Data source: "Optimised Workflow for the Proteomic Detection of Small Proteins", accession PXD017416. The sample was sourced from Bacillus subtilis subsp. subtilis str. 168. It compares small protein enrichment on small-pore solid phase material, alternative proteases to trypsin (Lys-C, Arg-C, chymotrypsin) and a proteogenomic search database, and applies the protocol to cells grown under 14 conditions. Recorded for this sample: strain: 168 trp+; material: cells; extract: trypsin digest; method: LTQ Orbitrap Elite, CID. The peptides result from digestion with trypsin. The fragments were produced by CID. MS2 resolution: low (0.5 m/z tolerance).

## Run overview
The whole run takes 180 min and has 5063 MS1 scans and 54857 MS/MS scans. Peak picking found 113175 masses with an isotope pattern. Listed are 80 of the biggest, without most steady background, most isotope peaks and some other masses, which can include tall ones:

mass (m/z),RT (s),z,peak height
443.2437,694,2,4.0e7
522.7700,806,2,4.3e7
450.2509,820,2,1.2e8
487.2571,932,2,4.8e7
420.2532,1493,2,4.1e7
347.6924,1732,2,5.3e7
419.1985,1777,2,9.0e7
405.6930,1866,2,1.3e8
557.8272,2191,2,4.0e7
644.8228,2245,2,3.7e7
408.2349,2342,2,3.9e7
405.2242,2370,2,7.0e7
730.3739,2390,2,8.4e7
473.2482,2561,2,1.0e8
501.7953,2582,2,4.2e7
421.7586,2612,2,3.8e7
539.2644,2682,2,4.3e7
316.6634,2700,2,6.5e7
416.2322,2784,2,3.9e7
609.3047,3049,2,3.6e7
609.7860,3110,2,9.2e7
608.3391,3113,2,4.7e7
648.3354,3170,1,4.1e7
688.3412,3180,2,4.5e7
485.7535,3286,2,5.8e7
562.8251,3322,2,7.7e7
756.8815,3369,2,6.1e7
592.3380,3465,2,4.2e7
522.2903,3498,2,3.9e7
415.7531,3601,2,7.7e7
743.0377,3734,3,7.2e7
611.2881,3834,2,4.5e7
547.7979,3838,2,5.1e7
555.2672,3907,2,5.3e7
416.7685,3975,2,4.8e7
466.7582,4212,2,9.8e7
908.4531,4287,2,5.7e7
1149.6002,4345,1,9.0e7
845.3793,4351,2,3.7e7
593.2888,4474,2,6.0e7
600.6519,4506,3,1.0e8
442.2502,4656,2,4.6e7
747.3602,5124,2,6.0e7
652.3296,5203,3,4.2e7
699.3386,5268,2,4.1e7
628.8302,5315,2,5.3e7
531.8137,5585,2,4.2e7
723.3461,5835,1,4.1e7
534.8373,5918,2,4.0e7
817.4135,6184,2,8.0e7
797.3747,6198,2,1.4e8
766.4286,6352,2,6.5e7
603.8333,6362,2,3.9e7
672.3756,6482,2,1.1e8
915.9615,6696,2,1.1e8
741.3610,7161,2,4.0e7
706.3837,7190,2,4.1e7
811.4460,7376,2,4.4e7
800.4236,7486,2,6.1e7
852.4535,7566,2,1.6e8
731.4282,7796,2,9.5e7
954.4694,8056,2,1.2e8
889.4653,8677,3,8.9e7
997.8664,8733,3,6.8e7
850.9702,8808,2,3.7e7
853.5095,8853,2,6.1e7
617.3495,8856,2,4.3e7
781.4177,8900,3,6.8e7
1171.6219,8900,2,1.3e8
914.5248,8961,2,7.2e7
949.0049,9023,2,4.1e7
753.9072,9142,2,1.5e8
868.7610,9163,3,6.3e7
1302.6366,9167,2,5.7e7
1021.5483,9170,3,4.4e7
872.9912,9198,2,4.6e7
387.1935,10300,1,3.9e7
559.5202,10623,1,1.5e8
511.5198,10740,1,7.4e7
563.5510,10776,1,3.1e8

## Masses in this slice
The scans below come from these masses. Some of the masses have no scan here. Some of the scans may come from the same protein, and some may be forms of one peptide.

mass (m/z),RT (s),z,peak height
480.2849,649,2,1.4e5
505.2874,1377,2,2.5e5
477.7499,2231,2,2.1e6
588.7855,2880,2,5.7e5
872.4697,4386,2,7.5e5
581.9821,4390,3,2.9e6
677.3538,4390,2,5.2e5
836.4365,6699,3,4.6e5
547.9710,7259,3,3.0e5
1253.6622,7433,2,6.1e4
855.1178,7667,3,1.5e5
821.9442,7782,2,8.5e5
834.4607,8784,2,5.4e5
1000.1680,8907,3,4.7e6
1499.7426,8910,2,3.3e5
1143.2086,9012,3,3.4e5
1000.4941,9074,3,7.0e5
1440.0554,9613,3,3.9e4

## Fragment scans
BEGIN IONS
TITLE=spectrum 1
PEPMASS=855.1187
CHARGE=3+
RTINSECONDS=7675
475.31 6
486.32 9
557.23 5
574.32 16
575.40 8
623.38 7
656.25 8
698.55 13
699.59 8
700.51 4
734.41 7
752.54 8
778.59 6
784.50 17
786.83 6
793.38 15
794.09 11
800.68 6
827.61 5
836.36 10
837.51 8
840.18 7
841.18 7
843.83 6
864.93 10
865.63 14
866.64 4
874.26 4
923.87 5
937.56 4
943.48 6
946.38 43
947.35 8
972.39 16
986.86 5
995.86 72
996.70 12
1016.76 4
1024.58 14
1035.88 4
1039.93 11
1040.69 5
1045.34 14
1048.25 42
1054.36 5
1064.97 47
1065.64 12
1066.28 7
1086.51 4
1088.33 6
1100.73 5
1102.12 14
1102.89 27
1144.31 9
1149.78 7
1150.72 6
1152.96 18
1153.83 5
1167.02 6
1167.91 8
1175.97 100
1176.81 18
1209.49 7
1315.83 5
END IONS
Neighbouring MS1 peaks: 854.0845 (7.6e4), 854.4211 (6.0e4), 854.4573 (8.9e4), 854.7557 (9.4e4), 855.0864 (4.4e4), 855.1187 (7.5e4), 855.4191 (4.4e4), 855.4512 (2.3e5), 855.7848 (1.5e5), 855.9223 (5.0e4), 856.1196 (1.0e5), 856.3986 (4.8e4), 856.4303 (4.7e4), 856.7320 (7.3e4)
Matched peaks: 486.32 (y4); 623.38 (y5 +H); 752.54 (y6 +E); 865.63 (y7 +L); 1149.78 (y10 +NGI); 864.93 (y16^2); 946.38 (y17^2 +Y); 995.86 (y18^2 +V); 1045.34 (y19^2 +V); 1102.12 (y20^2 +N); 1175.97 (y21^2 +F); 475.31 (b4); 574.32 (b5 +V); 1315.83 (b12); 793.38 (b15^2 +VNG); 1039.93 (b19^2); 1088.33 (b20^2 +P); 1152.96 (b21^2 +E); 734.41 (y6-18); 784.50 (b15-18^2 or y21^3); 836.36 (b7 or y15^2); 866.64 (y7 13C)
Matches:
- [Carbamidomethyl]-GVFNVVYGAHDVVNGILEHPEIK (about even, 45%)

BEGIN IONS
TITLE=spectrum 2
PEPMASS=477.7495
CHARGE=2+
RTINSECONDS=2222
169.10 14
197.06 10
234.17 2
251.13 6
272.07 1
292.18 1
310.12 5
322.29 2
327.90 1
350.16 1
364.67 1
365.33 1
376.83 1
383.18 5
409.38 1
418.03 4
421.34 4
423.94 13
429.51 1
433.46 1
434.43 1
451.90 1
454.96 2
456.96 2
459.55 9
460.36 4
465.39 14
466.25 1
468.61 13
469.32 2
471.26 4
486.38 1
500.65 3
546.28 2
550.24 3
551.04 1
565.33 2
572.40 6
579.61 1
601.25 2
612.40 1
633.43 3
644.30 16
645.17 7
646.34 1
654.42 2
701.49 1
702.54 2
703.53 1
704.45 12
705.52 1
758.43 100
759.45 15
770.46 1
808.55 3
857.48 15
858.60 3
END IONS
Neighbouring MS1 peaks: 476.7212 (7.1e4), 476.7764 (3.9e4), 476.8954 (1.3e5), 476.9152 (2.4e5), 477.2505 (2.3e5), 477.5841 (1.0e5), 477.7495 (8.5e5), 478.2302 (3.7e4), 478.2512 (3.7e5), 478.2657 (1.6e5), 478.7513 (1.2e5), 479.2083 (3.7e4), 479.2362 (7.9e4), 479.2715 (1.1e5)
Matched peaks: 310.12 (y2 +YK); 572.40 (y4 +YV); 758.43 (y6 +GE); 857.48 (y7 +V); 197.06 (b2 +PV); 383.18 (b4 +GE); 808.55 (b7 +YVY); 169.10 (a2); 468.61 (precursor-18^2); 759.45 (y6 13C); 858.60 (y7 13C)
Matches:
- PVGEYVYK (almost certain, 99%)

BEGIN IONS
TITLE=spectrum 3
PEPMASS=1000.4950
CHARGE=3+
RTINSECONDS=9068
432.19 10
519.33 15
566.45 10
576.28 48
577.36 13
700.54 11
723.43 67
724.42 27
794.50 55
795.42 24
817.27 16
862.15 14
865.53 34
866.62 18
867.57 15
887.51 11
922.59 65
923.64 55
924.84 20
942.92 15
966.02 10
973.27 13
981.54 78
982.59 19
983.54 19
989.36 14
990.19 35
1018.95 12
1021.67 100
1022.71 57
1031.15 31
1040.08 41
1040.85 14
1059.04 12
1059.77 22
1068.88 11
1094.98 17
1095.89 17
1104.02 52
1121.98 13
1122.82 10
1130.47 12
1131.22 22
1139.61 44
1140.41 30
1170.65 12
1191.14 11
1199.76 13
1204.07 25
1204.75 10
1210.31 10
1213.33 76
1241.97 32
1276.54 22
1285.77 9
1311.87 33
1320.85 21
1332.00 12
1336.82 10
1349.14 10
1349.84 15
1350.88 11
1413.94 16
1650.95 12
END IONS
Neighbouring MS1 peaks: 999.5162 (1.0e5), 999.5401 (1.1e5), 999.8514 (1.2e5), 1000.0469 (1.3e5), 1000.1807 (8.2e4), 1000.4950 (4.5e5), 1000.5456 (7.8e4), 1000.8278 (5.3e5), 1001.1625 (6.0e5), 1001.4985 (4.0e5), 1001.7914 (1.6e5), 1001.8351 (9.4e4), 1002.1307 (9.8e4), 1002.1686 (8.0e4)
Matched peaks: 432.19 (y4); 519.33 (y5 +S); 576.28 (y6 +G); 723.43 (y7 +F); 794.50 (y8 +A); 865.53 (y9 +A); 922.59 (y10 +G); 1021.67 (y11 +V); 1349.84 (y14 +TNI); 566.45 (b5); 1650.95 (b15); 990.19 (b18^2 +TNI); 1349.14 (b27^2); 1104.02 (y22^2 or b21^2); 577.36 (y6 13C); 724.42 (y7 13C); 795.42 (y8 13C); 866.62 (y9 13C); 1022.71 (y11 13C); 1350.88 (y14 13C)
Matches:
- N[Deamidated]HTIVLNDANLEDTVTNIVGAAFGSAGER (about even, 60%)
- NHTIVLN[Deamidated]DANLEDTVTNIVGAAFGSAGER (less likely, 10%)
- NHTIVLNDAN[Deamidated]LEDTVTNIVGAAFGSAGER (less likely, 10%)
The site of the modification is ambiguous.

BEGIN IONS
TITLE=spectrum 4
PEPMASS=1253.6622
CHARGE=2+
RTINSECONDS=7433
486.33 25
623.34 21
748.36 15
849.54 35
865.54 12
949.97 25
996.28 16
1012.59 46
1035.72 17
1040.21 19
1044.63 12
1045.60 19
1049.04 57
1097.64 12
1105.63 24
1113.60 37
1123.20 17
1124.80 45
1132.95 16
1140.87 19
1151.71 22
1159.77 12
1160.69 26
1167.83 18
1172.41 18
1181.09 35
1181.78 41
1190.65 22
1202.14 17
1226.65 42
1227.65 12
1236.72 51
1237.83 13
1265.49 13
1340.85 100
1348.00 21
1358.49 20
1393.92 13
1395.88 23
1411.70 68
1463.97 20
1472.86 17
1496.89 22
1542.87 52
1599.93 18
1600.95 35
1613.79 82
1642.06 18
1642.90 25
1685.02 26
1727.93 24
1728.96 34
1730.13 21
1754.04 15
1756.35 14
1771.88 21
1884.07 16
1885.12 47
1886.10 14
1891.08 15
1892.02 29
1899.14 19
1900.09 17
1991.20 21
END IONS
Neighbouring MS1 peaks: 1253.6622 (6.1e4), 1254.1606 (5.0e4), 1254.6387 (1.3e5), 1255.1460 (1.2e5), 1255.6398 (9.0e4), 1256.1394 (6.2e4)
Matched peaks: 486.33 (y4); 623.34 (y5 +H); 865.54 (y7 +LE); 1035.72 (y9 +GI); 1348.00 (y12 +VVN); 1599.93 (y14 +HD); 1727.93 (y16 +GA); 1891.08 (y17 +Y); 1044.63 (b10); 1159.77 (b11 +D); 1642.06 (b16); 1884.07 (b18 +LE); 1181.09 (b22^2)
Matches:
- GVFNVVYGAHDVVNGILEHPEIK (highly likely, 90%)

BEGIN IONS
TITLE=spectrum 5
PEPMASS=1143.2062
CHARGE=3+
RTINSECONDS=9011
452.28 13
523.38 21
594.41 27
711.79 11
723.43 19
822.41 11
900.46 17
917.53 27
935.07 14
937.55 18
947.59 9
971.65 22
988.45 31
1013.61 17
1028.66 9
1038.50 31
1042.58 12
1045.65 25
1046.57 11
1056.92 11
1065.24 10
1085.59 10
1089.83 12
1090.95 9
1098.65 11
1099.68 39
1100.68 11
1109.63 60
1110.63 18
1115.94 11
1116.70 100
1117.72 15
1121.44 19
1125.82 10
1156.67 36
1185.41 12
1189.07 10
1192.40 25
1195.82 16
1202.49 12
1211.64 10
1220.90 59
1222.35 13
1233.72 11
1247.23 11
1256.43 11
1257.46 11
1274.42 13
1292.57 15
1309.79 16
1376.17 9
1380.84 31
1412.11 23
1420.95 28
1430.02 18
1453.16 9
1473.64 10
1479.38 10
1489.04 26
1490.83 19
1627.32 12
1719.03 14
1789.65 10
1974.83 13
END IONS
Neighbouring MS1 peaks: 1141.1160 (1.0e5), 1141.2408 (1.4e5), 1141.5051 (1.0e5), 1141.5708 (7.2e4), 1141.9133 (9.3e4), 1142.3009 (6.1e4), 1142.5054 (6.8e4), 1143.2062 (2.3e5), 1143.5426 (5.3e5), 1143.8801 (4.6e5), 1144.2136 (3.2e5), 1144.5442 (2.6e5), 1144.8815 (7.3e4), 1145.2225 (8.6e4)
Matched peaks: 452.28 (y3 +NYR); 523.38 (y4 +A); 594.41 (y5 +A); 723.43 (y6 +E); 822.41 (y7 +V); 937.55 (y8 +D); 1038.50 (y9 +T); 1109.63 (y10 +A); 1309.79 (y12 +SI); 1380.84 (y13 +A); 1156.67 (y22^2); 1192.40 (y23^2 +A); 1220.90 (y24^2 +G); 1256.43 (y25^2 +A); 1430.02 (y28^2 +EFA); 1479.38 (y29^2 +V); 917.53 (b8); 988.45 (b9 +A); 1045.65 (b10 +G); 1116.70 (b11 +A); 1195.82 (b24^2); 1453.16 (b29^2); 1489.04 (b30^2 +A); 1627.32 (b32^2 +NY); 1211.64 (y24-18^2); 1247.23 (y25-18^2); 1420.95 (y28-18^2); 900.46 (b8-17); 1028.66 (b10-17); 1098.65 (b11-18); 1046.57 (b10 13C); 1110.63 (y10 13C); 1117.72 (b11 13C)
Matches:
- [Carbamidomethyl]-GIENVEFAAGAPSLMMGDSLASIATDVEAANYR (about even, 55%)
- GIE[Carbamidomethyl]NVEFAAGAPSLMMGDSLASIATDVEAANYR (less likely, 5%)
The site of the modification is ambiguous.

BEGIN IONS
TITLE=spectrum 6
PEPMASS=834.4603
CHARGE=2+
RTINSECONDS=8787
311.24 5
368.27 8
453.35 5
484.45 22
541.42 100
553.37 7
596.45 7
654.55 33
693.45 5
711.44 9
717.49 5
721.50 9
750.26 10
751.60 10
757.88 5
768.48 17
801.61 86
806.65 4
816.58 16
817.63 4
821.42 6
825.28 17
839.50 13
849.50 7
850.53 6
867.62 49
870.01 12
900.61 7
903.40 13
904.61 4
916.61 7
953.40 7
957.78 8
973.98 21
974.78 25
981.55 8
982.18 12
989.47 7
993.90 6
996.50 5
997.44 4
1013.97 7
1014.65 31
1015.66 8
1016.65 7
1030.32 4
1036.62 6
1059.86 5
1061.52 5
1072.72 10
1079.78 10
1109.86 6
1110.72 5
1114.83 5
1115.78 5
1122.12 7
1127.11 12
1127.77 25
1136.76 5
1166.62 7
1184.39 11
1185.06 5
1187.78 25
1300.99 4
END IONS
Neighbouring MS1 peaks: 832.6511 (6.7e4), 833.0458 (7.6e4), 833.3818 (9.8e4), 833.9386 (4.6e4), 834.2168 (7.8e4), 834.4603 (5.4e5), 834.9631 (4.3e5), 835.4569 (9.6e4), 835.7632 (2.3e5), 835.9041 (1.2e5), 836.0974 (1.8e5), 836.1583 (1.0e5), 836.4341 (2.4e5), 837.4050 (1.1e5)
Matched peaks: 484.45 (y4); 541.42 (y5 +G); 654.55 (y6 +L); 801.61 (y7 +F); 900.61 (y8 +V); 957.78 (y9 +G); 1072.72 (y10 +D); 1187.78 (y11 +D); 311.24 (b3 +[Delta:H(2)C(2)]-IGN); 368.27 (b4 +G); 596.45 (b6 +LD); 711.44 (b7 +D); 768.48 (b8 +G); 867.62 (b9 +V); 1014.65 (b10 +F); 1127.77 (b11 +L); 693.45 (b7-18); 849.50 (b9-18); 996.50 (b10-18); 1166.62 (b12-18); 453.35 (a5); 839.50 (a9); 1015.66 (b10 13C)
Matches:
- [Delta:H(2)C(2)]-IGNGLDDGVFLGPVIR (highly likely, 85%)

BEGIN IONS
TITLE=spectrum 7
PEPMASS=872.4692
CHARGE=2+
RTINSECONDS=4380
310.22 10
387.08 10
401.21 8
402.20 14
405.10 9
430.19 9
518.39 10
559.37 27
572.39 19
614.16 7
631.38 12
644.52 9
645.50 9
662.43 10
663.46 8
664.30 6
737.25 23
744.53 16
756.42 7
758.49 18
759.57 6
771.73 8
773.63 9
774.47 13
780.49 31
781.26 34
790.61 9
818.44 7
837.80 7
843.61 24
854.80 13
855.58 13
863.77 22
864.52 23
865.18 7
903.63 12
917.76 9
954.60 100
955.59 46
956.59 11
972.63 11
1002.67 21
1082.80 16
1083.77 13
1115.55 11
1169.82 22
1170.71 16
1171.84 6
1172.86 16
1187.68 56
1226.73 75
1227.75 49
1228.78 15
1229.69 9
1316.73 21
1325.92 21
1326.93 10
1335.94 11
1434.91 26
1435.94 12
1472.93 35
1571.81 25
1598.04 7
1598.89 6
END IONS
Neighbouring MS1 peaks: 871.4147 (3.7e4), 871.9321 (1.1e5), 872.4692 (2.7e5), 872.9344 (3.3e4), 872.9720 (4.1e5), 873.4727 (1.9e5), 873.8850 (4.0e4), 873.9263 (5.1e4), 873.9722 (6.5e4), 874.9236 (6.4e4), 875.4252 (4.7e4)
Relative to scan 2, the neutral mass is about 789.44 Da heavier. Recurring here: scan 2's y2, y4 and y6. Moved by the same mass: that scan's b4 to 1172.86 (b12 here), b7 to 1598.04 (b15 here).
Matched peaks: 310.22 (y2 +YK); 572.39 (y4 +YV); 758.49 (y6 +GE); 954.60 (y8 +PV); 1082.80 (y9 +K); 1169.82 (y10 +S); 1226.73 (y11 +G); 614.16 (y11^2); 1325.92 (y12 +V); 1472.93 (y13 +F); 737.25 (y13^2); 780.49 (y14^2 +S); 518.39 (b5); 662.43 (b7 +GS); 790.61 (b8 +K); 1172.86 (b12); 1335.94 (b13 +Y); 1434.91 (b14 +V); 1598.04 (b15 +Y); 771.73 (y14-18^2); 401.21 (b4-18); 644.52 (b7-18); 773.63 (b8-17); 863.77 (precursor-18^2); 759.57 (y6 13C); 955.59 (y8 13C); 1083.77 (y9 13C); 1170.71 (y10 13C); 1227.75 (y11 13C); 1326.93 (y12 13C); 1435.94 (b14 13C); 1598.89 (b15 13C)
Matches:
- AISFVGSKPVGEYVYK (almost certain, 99%)

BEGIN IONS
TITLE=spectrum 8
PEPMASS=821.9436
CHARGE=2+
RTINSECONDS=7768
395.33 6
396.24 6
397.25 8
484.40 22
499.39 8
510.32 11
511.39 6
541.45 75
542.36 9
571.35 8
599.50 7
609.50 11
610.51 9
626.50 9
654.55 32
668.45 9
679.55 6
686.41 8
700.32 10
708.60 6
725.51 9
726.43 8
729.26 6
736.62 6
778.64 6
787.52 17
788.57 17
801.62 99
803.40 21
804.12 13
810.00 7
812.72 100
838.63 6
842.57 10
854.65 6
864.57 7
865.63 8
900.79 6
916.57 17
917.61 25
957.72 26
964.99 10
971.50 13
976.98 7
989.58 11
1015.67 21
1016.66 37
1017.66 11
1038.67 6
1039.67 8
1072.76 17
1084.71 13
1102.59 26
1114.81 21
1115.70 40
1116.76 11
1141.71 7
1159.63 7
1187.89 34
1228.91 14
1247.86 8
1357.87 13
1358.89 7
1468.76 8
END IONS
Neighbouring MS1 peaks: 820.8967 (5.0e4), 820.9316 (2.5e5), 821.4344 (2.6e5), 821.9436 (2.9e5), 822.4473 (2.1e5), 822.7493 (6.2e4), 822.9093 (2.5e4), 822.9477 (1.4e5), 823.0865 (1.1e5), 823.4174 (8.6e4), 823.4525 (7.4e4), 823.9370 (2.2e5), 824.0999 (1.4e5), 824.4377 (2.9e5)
Compared with scan 6, the neutral mass is about 25.03 Da lighter. Shared peaks include that scan's y4, y5, y6, y7, y8, y9, y10 and y11. Moved by the same mass: scan 6's b6 to 571.35, b7 to 686.41, b9 to 842.57, b10 to 989.58, b11 to 1102.59.
Matched peaks: 484.40 (y4); 541.45 (y5 +G); 654.55 (y6 +L); 801.62 (y7 +F); 900.79 (y8 +V); 957.72 (y9 +G); 1072.76 (y10 +D); 1187.89 (y11 +D); 1357.87 (y13 +GL); 679.55 (y13^2); 571.35 (b6); 686.41 (b7 +D); 842.57 (b9 +GV); 989.58 (b10 +F); 1102.59 (b11 +L); 1159.63 (b12 +G); 1468.76 (b15 +PVI); 668.45 (b7-18); 725.51 (b8-18); 971.50 (b10-18); 1084.71 (b11-18); 1141.71 (b12-18); 812.72 (precursor-18^2); 542.36 (y5 13C); 1358.89 (y13 13C)
Matches:
- IGN[Deamidated]GLDDGVFLGPVIR (highly likely, 90%)

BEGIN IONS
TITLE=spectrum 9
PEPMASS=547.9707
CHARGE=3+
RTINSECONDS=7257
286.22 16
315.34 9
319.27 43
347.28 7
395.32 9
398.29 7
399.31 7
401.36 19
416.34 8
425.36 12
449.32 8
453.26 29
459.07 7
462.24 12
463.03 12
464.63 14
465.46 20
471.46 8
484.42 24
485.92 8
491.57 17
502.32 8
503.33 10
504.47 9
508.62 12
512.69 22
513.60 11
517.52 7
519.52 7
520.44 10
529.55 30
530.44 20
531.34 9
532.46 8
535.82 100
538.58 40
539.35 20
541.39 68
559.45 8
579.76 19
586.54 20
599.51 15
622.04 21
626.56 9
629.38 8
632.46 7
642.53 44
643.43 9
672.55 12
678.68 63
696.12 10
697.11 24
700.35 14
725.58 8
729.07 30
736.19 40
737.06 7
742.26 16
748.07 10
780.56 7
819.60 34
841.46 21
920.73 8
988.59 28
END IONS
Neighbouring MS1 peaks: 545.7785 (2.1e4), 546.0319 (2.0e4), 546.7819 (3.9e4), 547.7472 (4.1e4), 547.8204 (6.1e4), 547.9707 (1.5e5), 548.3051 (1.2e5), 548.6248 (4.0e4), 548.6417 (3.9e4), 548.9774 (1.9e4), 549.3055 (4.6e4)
Compared with scan 6, this peptide measures about 26.02 Da lighter. The peaks in common include that scan's y4 and y5. Shifted by that mass: scan 6's b8 to 742.26, b9 to 841.46, b10 to 988.59.
Matched peaks: 484.42 (y4); 541.39 (y5 +G); 401.36 (y7^2 +FL); 736.19 (y14^2); 742.26 (b8); 841.46 (b9 +V); 988.59 (b10 +F); 579.76 (b12^2 +LG); 485.92 (b10-18^2)
Matches:
- IGNGLDDGVFLGPVIR (highly likely, 90%)

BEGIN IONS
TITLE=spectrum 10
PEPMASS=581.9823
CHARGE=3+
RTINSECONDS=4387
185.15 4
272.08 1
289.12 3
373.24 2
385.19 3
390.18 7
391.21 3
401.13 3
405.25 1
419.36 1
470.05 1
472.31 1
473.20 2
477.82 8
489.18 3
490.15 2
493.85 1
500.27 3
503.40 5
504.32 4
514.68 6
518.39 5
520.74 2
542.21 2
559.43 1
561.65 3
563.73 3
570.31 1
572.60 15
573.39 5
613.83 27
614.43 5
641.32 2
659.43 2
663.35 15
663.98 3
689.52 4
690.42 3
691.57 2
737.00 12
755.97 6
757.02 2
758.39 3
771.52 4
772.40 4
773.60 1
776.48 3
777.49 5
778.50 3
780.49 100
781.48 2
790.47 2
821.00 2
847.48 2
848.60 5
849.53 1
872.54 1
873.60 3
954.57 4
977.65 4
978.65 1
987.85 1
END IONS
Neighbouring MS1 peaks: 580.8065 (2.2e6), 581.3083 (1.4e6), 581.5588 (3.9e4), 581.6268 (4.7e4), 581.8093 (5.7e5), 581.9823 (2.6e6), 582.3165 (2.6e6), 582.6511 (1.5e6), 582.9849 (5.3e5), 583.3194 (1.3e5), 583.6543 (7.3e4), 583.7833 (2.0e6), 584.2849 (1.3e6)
The same neutral mass as scan 7, in a different charge state and at about the same time. Shared peaks include scan 7's b5, b8, y4, y6, y8, y11^2, y13^2 and y14^2.
Matched peaks: 572.60 (y4); 758.39 (y6 +GE); 954.57 (y8 +PV); 477.82 (y8^2); 613.83 (y11^2 +GSK); 663.35 (y12^2 +V); 737.00 (y13^2 +F); 780.49 (y14^2 +S); 185.15 (b2 +AI); 518.39 (b5 +SFV); 790.47 (b8 +GSK); 500.27 (b5-18)
Matches:
- AISFVGSKPVGEYVYK (almost certain, 99%)

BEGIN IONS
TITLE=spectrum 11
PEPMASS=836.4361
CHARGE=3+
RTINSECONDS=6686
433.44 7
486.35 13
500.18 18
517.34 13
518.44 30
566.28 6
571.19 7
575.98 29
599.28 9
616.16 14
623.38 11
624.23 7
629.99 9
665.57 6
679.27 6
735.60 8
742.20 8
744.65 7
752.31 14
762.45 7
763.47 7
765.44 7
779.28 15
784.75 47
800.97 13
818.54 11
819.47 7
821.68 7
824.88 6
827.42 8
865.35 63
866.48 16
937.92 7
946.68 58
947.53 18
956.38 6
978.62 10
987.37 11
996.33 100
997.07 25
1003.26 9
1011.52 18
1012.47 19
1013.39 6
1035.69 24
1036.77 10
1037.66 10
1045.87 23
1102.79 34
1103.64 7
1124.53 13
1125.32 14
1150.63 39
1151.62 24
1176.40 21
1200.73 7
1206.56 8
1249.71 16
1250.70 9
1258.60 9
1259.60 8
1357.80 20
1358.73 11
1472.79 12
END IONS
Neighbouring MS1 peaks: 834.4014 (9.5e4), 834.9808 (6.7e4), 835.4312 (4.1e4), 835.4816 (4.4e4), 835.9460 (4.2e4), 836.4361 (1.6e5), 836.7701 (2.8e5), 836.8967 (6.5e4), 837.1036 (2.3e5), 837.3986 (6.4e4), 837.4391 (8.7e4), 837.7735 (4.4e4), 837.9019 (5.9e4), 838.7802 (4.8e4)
Relative to scan 4, the neutral mass is about 0.98 Da heavier. Recurring here: scan 4's y4, y5 and y9.
Matched peaks: 486.35 (y4); 623.38 (y5 +H); 752.31 (y6 +E); 433.44 (y7^2 +L); 978.62 (y8 +I); 1035.69 (y9 +G); 518.44 (y9^2); 1150.63 (y10 +N[Deamidated]); 575.98 (y10^2); 1249.71 (y11 +V); 800.97 (y14^2 +HDV); 946.68 (y17^2 +YGA); 996.33 (y18^2 +V); 1045.87 (y19^2 +V); 1102.79 (y20^2 +N); 1176.40 (y21^2 +F); 784.75 (y21^3); 517.34 (b5); 779.28 (b7 +VY); 1258.60 (b12); 629.99 (b12^2); 1357.80 (b13 +V); 679.27 (b13^2); 1472.79 (b14 +N[Deamidated]); 765.44 (b15^2 +G); 1011.52 (b19^2); 1124.53 (b21^2 +PE); 827.42 (y15-18^2); 500.18 (b5-17); 599.28 (b6-17); 762.45 (b7-17); 818.54 (b8-18); 865.35 (y7 or y16^2); 1036.77 (y9 13C); 1151.62 (y10 13C); 1250.70 (y11 13C); 1259.60 (b12 13C); 1358.73 (b13 13C)
Matches:
- GVFNVVYGAHDVVN[Deamidated]GILEHPEIK (almost certain, 98%)

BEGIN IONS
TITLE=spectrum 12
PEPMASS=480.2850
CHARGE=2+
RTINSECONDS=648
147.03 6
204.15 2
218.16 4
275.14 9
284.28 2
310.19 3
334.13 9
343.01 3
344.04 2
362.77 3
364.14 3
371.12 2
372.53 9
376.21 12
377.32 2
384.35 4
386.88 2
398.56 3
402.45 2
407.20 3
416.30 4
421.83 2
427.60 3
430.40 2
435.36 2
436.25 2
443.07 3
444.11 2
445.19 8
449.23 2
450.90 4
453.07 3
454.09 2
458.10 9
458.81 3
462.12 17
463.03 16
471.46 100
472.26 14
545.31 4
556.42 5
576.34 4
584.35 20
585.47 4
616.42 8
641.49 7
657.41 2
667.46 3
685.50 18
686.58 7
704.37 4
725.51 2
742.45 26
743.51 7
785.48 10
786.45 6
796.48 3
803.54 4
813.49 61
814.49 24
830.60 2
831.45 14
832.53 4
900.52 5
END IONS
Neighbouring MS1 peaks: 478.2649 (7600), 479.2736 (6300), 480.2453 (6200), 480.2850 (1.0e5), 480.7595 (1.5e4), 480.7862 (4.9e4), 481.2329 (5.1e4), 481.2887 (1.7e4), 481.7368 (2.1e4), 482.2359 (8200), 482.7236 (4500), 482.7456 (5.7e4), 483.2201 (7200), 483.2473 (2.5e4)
Matched peaks: 147.03 (y1 +K); 218.16 (y2 +A); 275.14 (y3 +G); 376.21 (y4 +T); 576.34 (y6 +SL); 704.37 (y7 +Q); 803.54 (y8 +V); 384.35 (b3 +RVQ); 584.35 (b5 +SL); 685.50 (b6 +T); 742.45 (b7 +G); 813.49 (b8 +A); 667.46 (b6-18); 796.48 (b8-17); 657.41 (a6); 785.48 (y8-18 or a8); 471.46 (precursor-18^2); 377.32 (y4 13C); 585.47 (b5 13C); 686.58 (b6 13C); 743.51 (b7 13C); 814.49 (b8 13C)
Matches:
- RVQSLTGAK (almost certain, 99%)

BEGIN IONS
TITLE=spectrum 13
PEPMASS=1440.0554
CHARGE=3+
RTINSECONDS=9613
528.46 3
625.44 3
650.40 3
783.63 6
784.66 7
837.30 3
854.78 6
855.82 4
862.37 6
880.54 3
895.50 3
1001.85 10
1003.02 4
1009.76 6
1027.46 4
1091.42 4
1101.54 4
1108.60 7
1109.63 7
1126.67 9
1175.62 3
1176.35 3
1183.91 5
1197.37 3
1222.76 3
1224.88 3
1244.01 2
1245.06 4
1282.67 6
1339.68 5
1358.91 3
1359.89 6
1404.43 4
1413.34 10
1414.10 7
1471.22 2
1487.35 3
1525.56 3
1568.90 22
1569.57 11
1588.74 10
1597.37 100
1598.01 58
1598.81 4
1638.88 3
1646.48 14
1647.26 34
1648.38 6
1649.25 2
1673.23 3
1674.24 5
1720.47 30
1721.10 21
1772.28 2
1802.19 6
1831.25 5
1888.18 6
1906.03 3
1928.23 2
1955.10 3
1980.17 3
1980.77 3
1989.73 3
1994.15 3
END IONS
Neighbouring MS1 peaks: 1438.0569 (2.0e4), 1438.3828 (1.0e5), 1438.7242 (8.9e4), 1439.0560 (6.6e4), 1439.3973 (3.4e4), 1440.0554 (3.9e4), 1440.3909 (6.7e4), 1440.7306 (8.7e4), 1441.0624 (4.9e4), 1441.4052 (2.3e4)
Matched peaks: 783.63 (y7); 854.78 (y8 +A); 1001.85 (y9 +F); 1244.01 (y11 +EI); 1358.91 (y12 +D); 1673.23 (y14 +WK); 837.30 (y14^2); 1175.62 (y20^2); 1224.88 (y21^2 +V); 1339.68 (y23^2 +DN); 1646.48 (y29^2); 880.54 (b8); 1126.67 (b10 +FV); 528.46 (b5-17); 1108.60 (b10-18); 855.82 (y8 13C); 1003.02 (y9 13C)
Matches:
- ENVSDDGYFVGPTIFDNVTTEMTIWKDEIFAPVLSVIR (highly likely, 90%)

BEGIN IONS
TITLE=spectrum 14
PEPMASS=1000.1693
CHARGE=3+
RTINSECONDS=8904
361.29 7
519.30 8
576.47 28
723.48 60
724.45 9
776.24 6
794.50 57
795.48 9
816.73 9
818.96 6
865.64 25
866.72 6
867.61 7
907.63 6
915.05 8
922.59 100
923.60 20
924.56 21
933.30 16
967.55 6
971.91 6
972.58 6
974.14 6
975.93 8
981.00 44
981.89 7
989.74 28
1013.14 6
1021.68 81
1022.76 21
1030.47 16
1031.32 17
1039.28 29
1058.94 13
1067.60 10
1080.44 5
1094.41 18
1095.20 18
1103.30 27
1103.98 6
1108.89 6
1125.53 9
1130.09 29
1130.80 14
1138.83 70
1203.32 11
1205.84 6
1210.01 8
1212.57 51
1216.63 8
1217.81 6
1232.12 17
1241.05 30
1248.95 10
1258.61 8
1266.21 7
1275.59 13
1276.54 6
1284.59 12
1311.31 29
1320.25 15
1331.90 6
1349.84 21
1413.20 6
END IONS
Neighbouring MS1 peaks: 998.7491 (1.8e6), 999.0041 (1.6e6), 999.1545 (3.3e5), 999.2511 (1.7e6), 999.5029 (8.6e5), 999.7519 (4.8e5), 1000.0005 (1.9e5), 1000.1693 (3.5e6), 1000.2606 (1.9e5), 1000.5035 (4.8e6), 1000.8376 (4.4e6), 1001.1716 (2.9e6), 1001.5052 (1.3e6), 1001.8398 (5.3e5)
Matched peaks: 361.29 (y3 +GER); 519.30 (y5 +SA); 576.47 (y6 +G); 723.48 (y7 +F); 794.50 (y8 +A); 865.64 (y9 +A); 922.59 (y10 +G); 1021.68 (y11 +V); 1349.84 (y14 +TNI); 907.63 (b8); 1205.84 (b11 +ANL); 933.30 (b17^2); 989.74 (b18^2 +I); 1039.28 (b19^2 +V); 1067.60 (b20^2 +G); 1103.30 (b21^2 +A); 1138.83 (b22^2 +A); 1212.57 (b23^2 +F); 1241.05 (b24^2 +G); 1284.59 (b25^2 +S); 1331.90 (y14-18); 816.73 (b15-18^2); 1094.41 (b21-18^2); 1203.32 (b23-18^2); 724.45 (y7 13C); 795.48 (y8 13C); 866.72 (y9 13C); 923.60 (y10 13C); 1022.76 (y11 13C)
Matches:
- NHTIVLNDANLEDTVTNIVGAAFGSAGER (almost certain, 99%)

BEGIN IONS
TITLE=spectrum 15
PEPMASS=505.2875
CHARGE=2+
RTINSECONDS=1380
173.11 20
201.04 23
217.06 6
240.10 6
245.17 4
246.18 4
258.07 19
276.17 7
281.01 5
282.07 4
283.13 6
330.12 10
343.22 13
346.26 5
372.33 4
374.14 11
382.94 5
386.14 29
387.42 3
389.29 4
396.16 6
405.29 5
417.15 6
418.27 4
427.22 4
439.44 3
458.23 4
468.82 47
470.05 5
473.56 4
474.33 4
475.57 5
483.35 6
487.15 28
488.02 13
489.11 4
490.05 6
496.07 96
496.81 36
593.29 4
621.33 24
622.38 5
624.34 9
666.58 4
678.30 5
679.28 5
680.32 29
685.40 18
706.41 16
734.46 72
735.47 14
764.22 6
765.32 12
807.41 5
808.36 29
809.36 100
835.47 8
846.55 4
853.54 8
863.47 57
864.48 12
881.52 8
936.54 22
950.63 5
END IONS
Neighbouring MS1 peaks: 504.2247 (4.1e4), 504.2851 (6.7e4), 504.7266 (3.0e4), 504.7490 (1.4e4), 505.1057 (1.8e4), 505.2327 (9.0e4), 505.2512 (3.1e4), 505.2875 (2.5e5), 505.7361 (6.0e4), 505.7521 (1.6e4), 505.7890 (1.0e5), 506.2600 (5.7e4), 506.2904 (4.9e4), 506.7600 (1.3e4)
Matched peaks: 276.17 (y2 +EK); 389.29 (y3 +I); 853.54 (y7); 258.07 (b2 +RT); 458.23 (b4 +LS); 621.33 (b5 +Y); 734.46 (b6 +I); 863.47 (b7 +E); 240.10 (b2-18); 846.55 (b7-17); 343.22 (a3); 706.41 (a6); 835.47 (y7-18 or a7); 496.07 (precursor-18^2); 735.47 (b6 13C); 864.48 (b7 13C)
Matches:
- RTLSYIEK (almost certain, 98%)

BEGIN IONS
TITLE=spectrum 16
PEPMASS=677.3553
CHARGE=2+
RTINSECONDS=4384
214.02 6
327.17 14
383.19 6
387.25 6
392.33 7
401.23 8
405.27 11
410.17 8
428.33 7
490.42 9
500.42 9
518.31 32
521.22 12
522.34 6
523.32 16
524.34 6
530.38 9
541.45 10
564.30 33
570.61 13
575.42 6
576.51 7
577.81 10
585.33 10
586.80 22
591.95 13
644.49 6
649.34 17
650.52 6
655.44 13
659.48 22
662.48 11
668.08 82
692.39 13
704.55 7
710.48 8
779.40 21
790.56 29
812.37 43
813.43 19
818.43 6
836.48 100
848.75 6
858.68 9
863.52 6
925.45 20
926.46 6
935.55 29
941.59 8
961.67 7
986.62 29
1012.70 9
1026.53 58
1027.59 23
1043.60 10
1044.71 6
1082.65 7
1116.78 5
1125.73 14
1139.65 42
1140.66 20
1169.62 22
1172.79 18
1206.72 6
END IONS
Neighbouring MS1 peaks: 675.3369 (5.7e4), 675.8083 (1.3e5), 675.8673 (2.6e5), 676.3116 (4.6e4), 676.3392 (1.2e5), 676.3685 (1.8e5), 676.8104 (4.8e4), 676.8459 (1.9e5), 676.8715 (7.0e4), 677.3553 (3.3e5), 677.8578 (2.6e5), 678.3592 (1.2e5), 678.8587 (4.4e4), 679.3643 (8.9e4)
Relative to scan 7, the neutral mass is about 390.23 Da lighter. Shared peaks include that scan's b5, b7, b8 and b12. Moved by the same mass: scan 7's y8 to 564.30 (y5 here), y9 to 692.39 (y6 here), y10 to 779.40 (y7 here), y11 to 836.48 (y8 here), y12 to 935.55 (y9 here).
Matched peaks: 564.30 (y5); 692.39 (y6 +K); 779.40 (y7 +S); 836.48 (y8 +G); 935.55 (y9 +V); 1082.65 (y10 +F); 1169.62 (y11 +S); 585.33 (y11^2); 518.31 (b5); 575.42 (b6 +G); 662.48 (b7 +S); 790.56 (b8 +K); 986.62 (b10 +PV); 1043.60 (b11 +G); 1172.79 (b12 +E); 818.43 (y8-18); 576.51 (y11-18^2); 401.23 (b4-18); 500.42 (b5-18); 644.49 (b7-18); 1026.53 (b11-17); 490.42 (a5); 668.08 (precursor-18^2); 1027.59 (b11-17 13C); 1044.71 (b11 13C)
Matches:
- AISFVGSKPVGEY (almost certain, 99%)

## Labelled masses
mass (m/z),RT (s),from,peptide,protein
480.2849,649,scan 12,RVQSLTGAK,iolA
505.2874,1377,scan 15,RTLSYIEK,iolA
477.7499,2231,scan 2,PVGEYVYK,iolA
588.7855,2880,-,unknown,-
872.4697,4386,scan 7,AISFVGSKPVGEYVYK,iolA
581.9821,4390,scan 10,AISFVGSKPVGEYVYK,iolA
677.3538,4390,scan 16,AISFVGSKPVGEY,iolA
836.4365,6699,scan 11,GVFNVVYGAHDVVN[Deamidated]GILEHPEIK,iolA
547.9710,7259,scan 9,IGNGLDDGVFLGPVIR,iolA
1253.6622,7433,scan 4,GVFNVVYGAHDVVNGILEHPEIK,iolA
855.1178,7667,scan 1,[Carbamidomethyl]-GVFNVVYGAHDVVNGILEHPEIK (only a guess),"iolA, if the peptide is right"
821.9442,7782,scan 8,IGN[Deamidated]GLDDGVFLGPVIR,iolA
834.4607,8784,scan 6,[Delta:H(2)C(2)]-IGNGLDDGVFLGPVIR,iolA
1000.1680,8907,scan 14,NHTIVLNDANLEDTVTNIVGAAFGSAGER,iolA
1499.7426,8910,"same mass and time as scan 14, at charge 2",NHTIVLNDANLEDTVTNIVGAAFGSAGER,iolA
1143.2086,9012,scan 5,[Carbamidomethyl]-GIENVEFAAGAPSLMMGDSLASIATDVEAANYR (uncertain),"iolA, if the peptide is right"
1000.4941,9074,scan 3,N[Deamidated]HTIVLNDANLEDTVTNIVGAAFGSAGER (site uncertain),iolA
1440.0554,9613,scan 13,ENVSDDGYFVGPTIFDNVTTEMTIWKDEIFAPVLSVIR,iolA

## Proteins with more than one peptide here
- Scans 2, 3, 4, 6, 7, 8, 9, 10, 11, 12, 13, 14, 15 and 16: 9 peptides of Malonate-semialdehyde dehydrogenase (iolA, P42412). These scans cover residues 200-238, 246-283, 313-328, 334-341 and 355-392 of its 487 residues. Scans 1 and 5 may belong here too.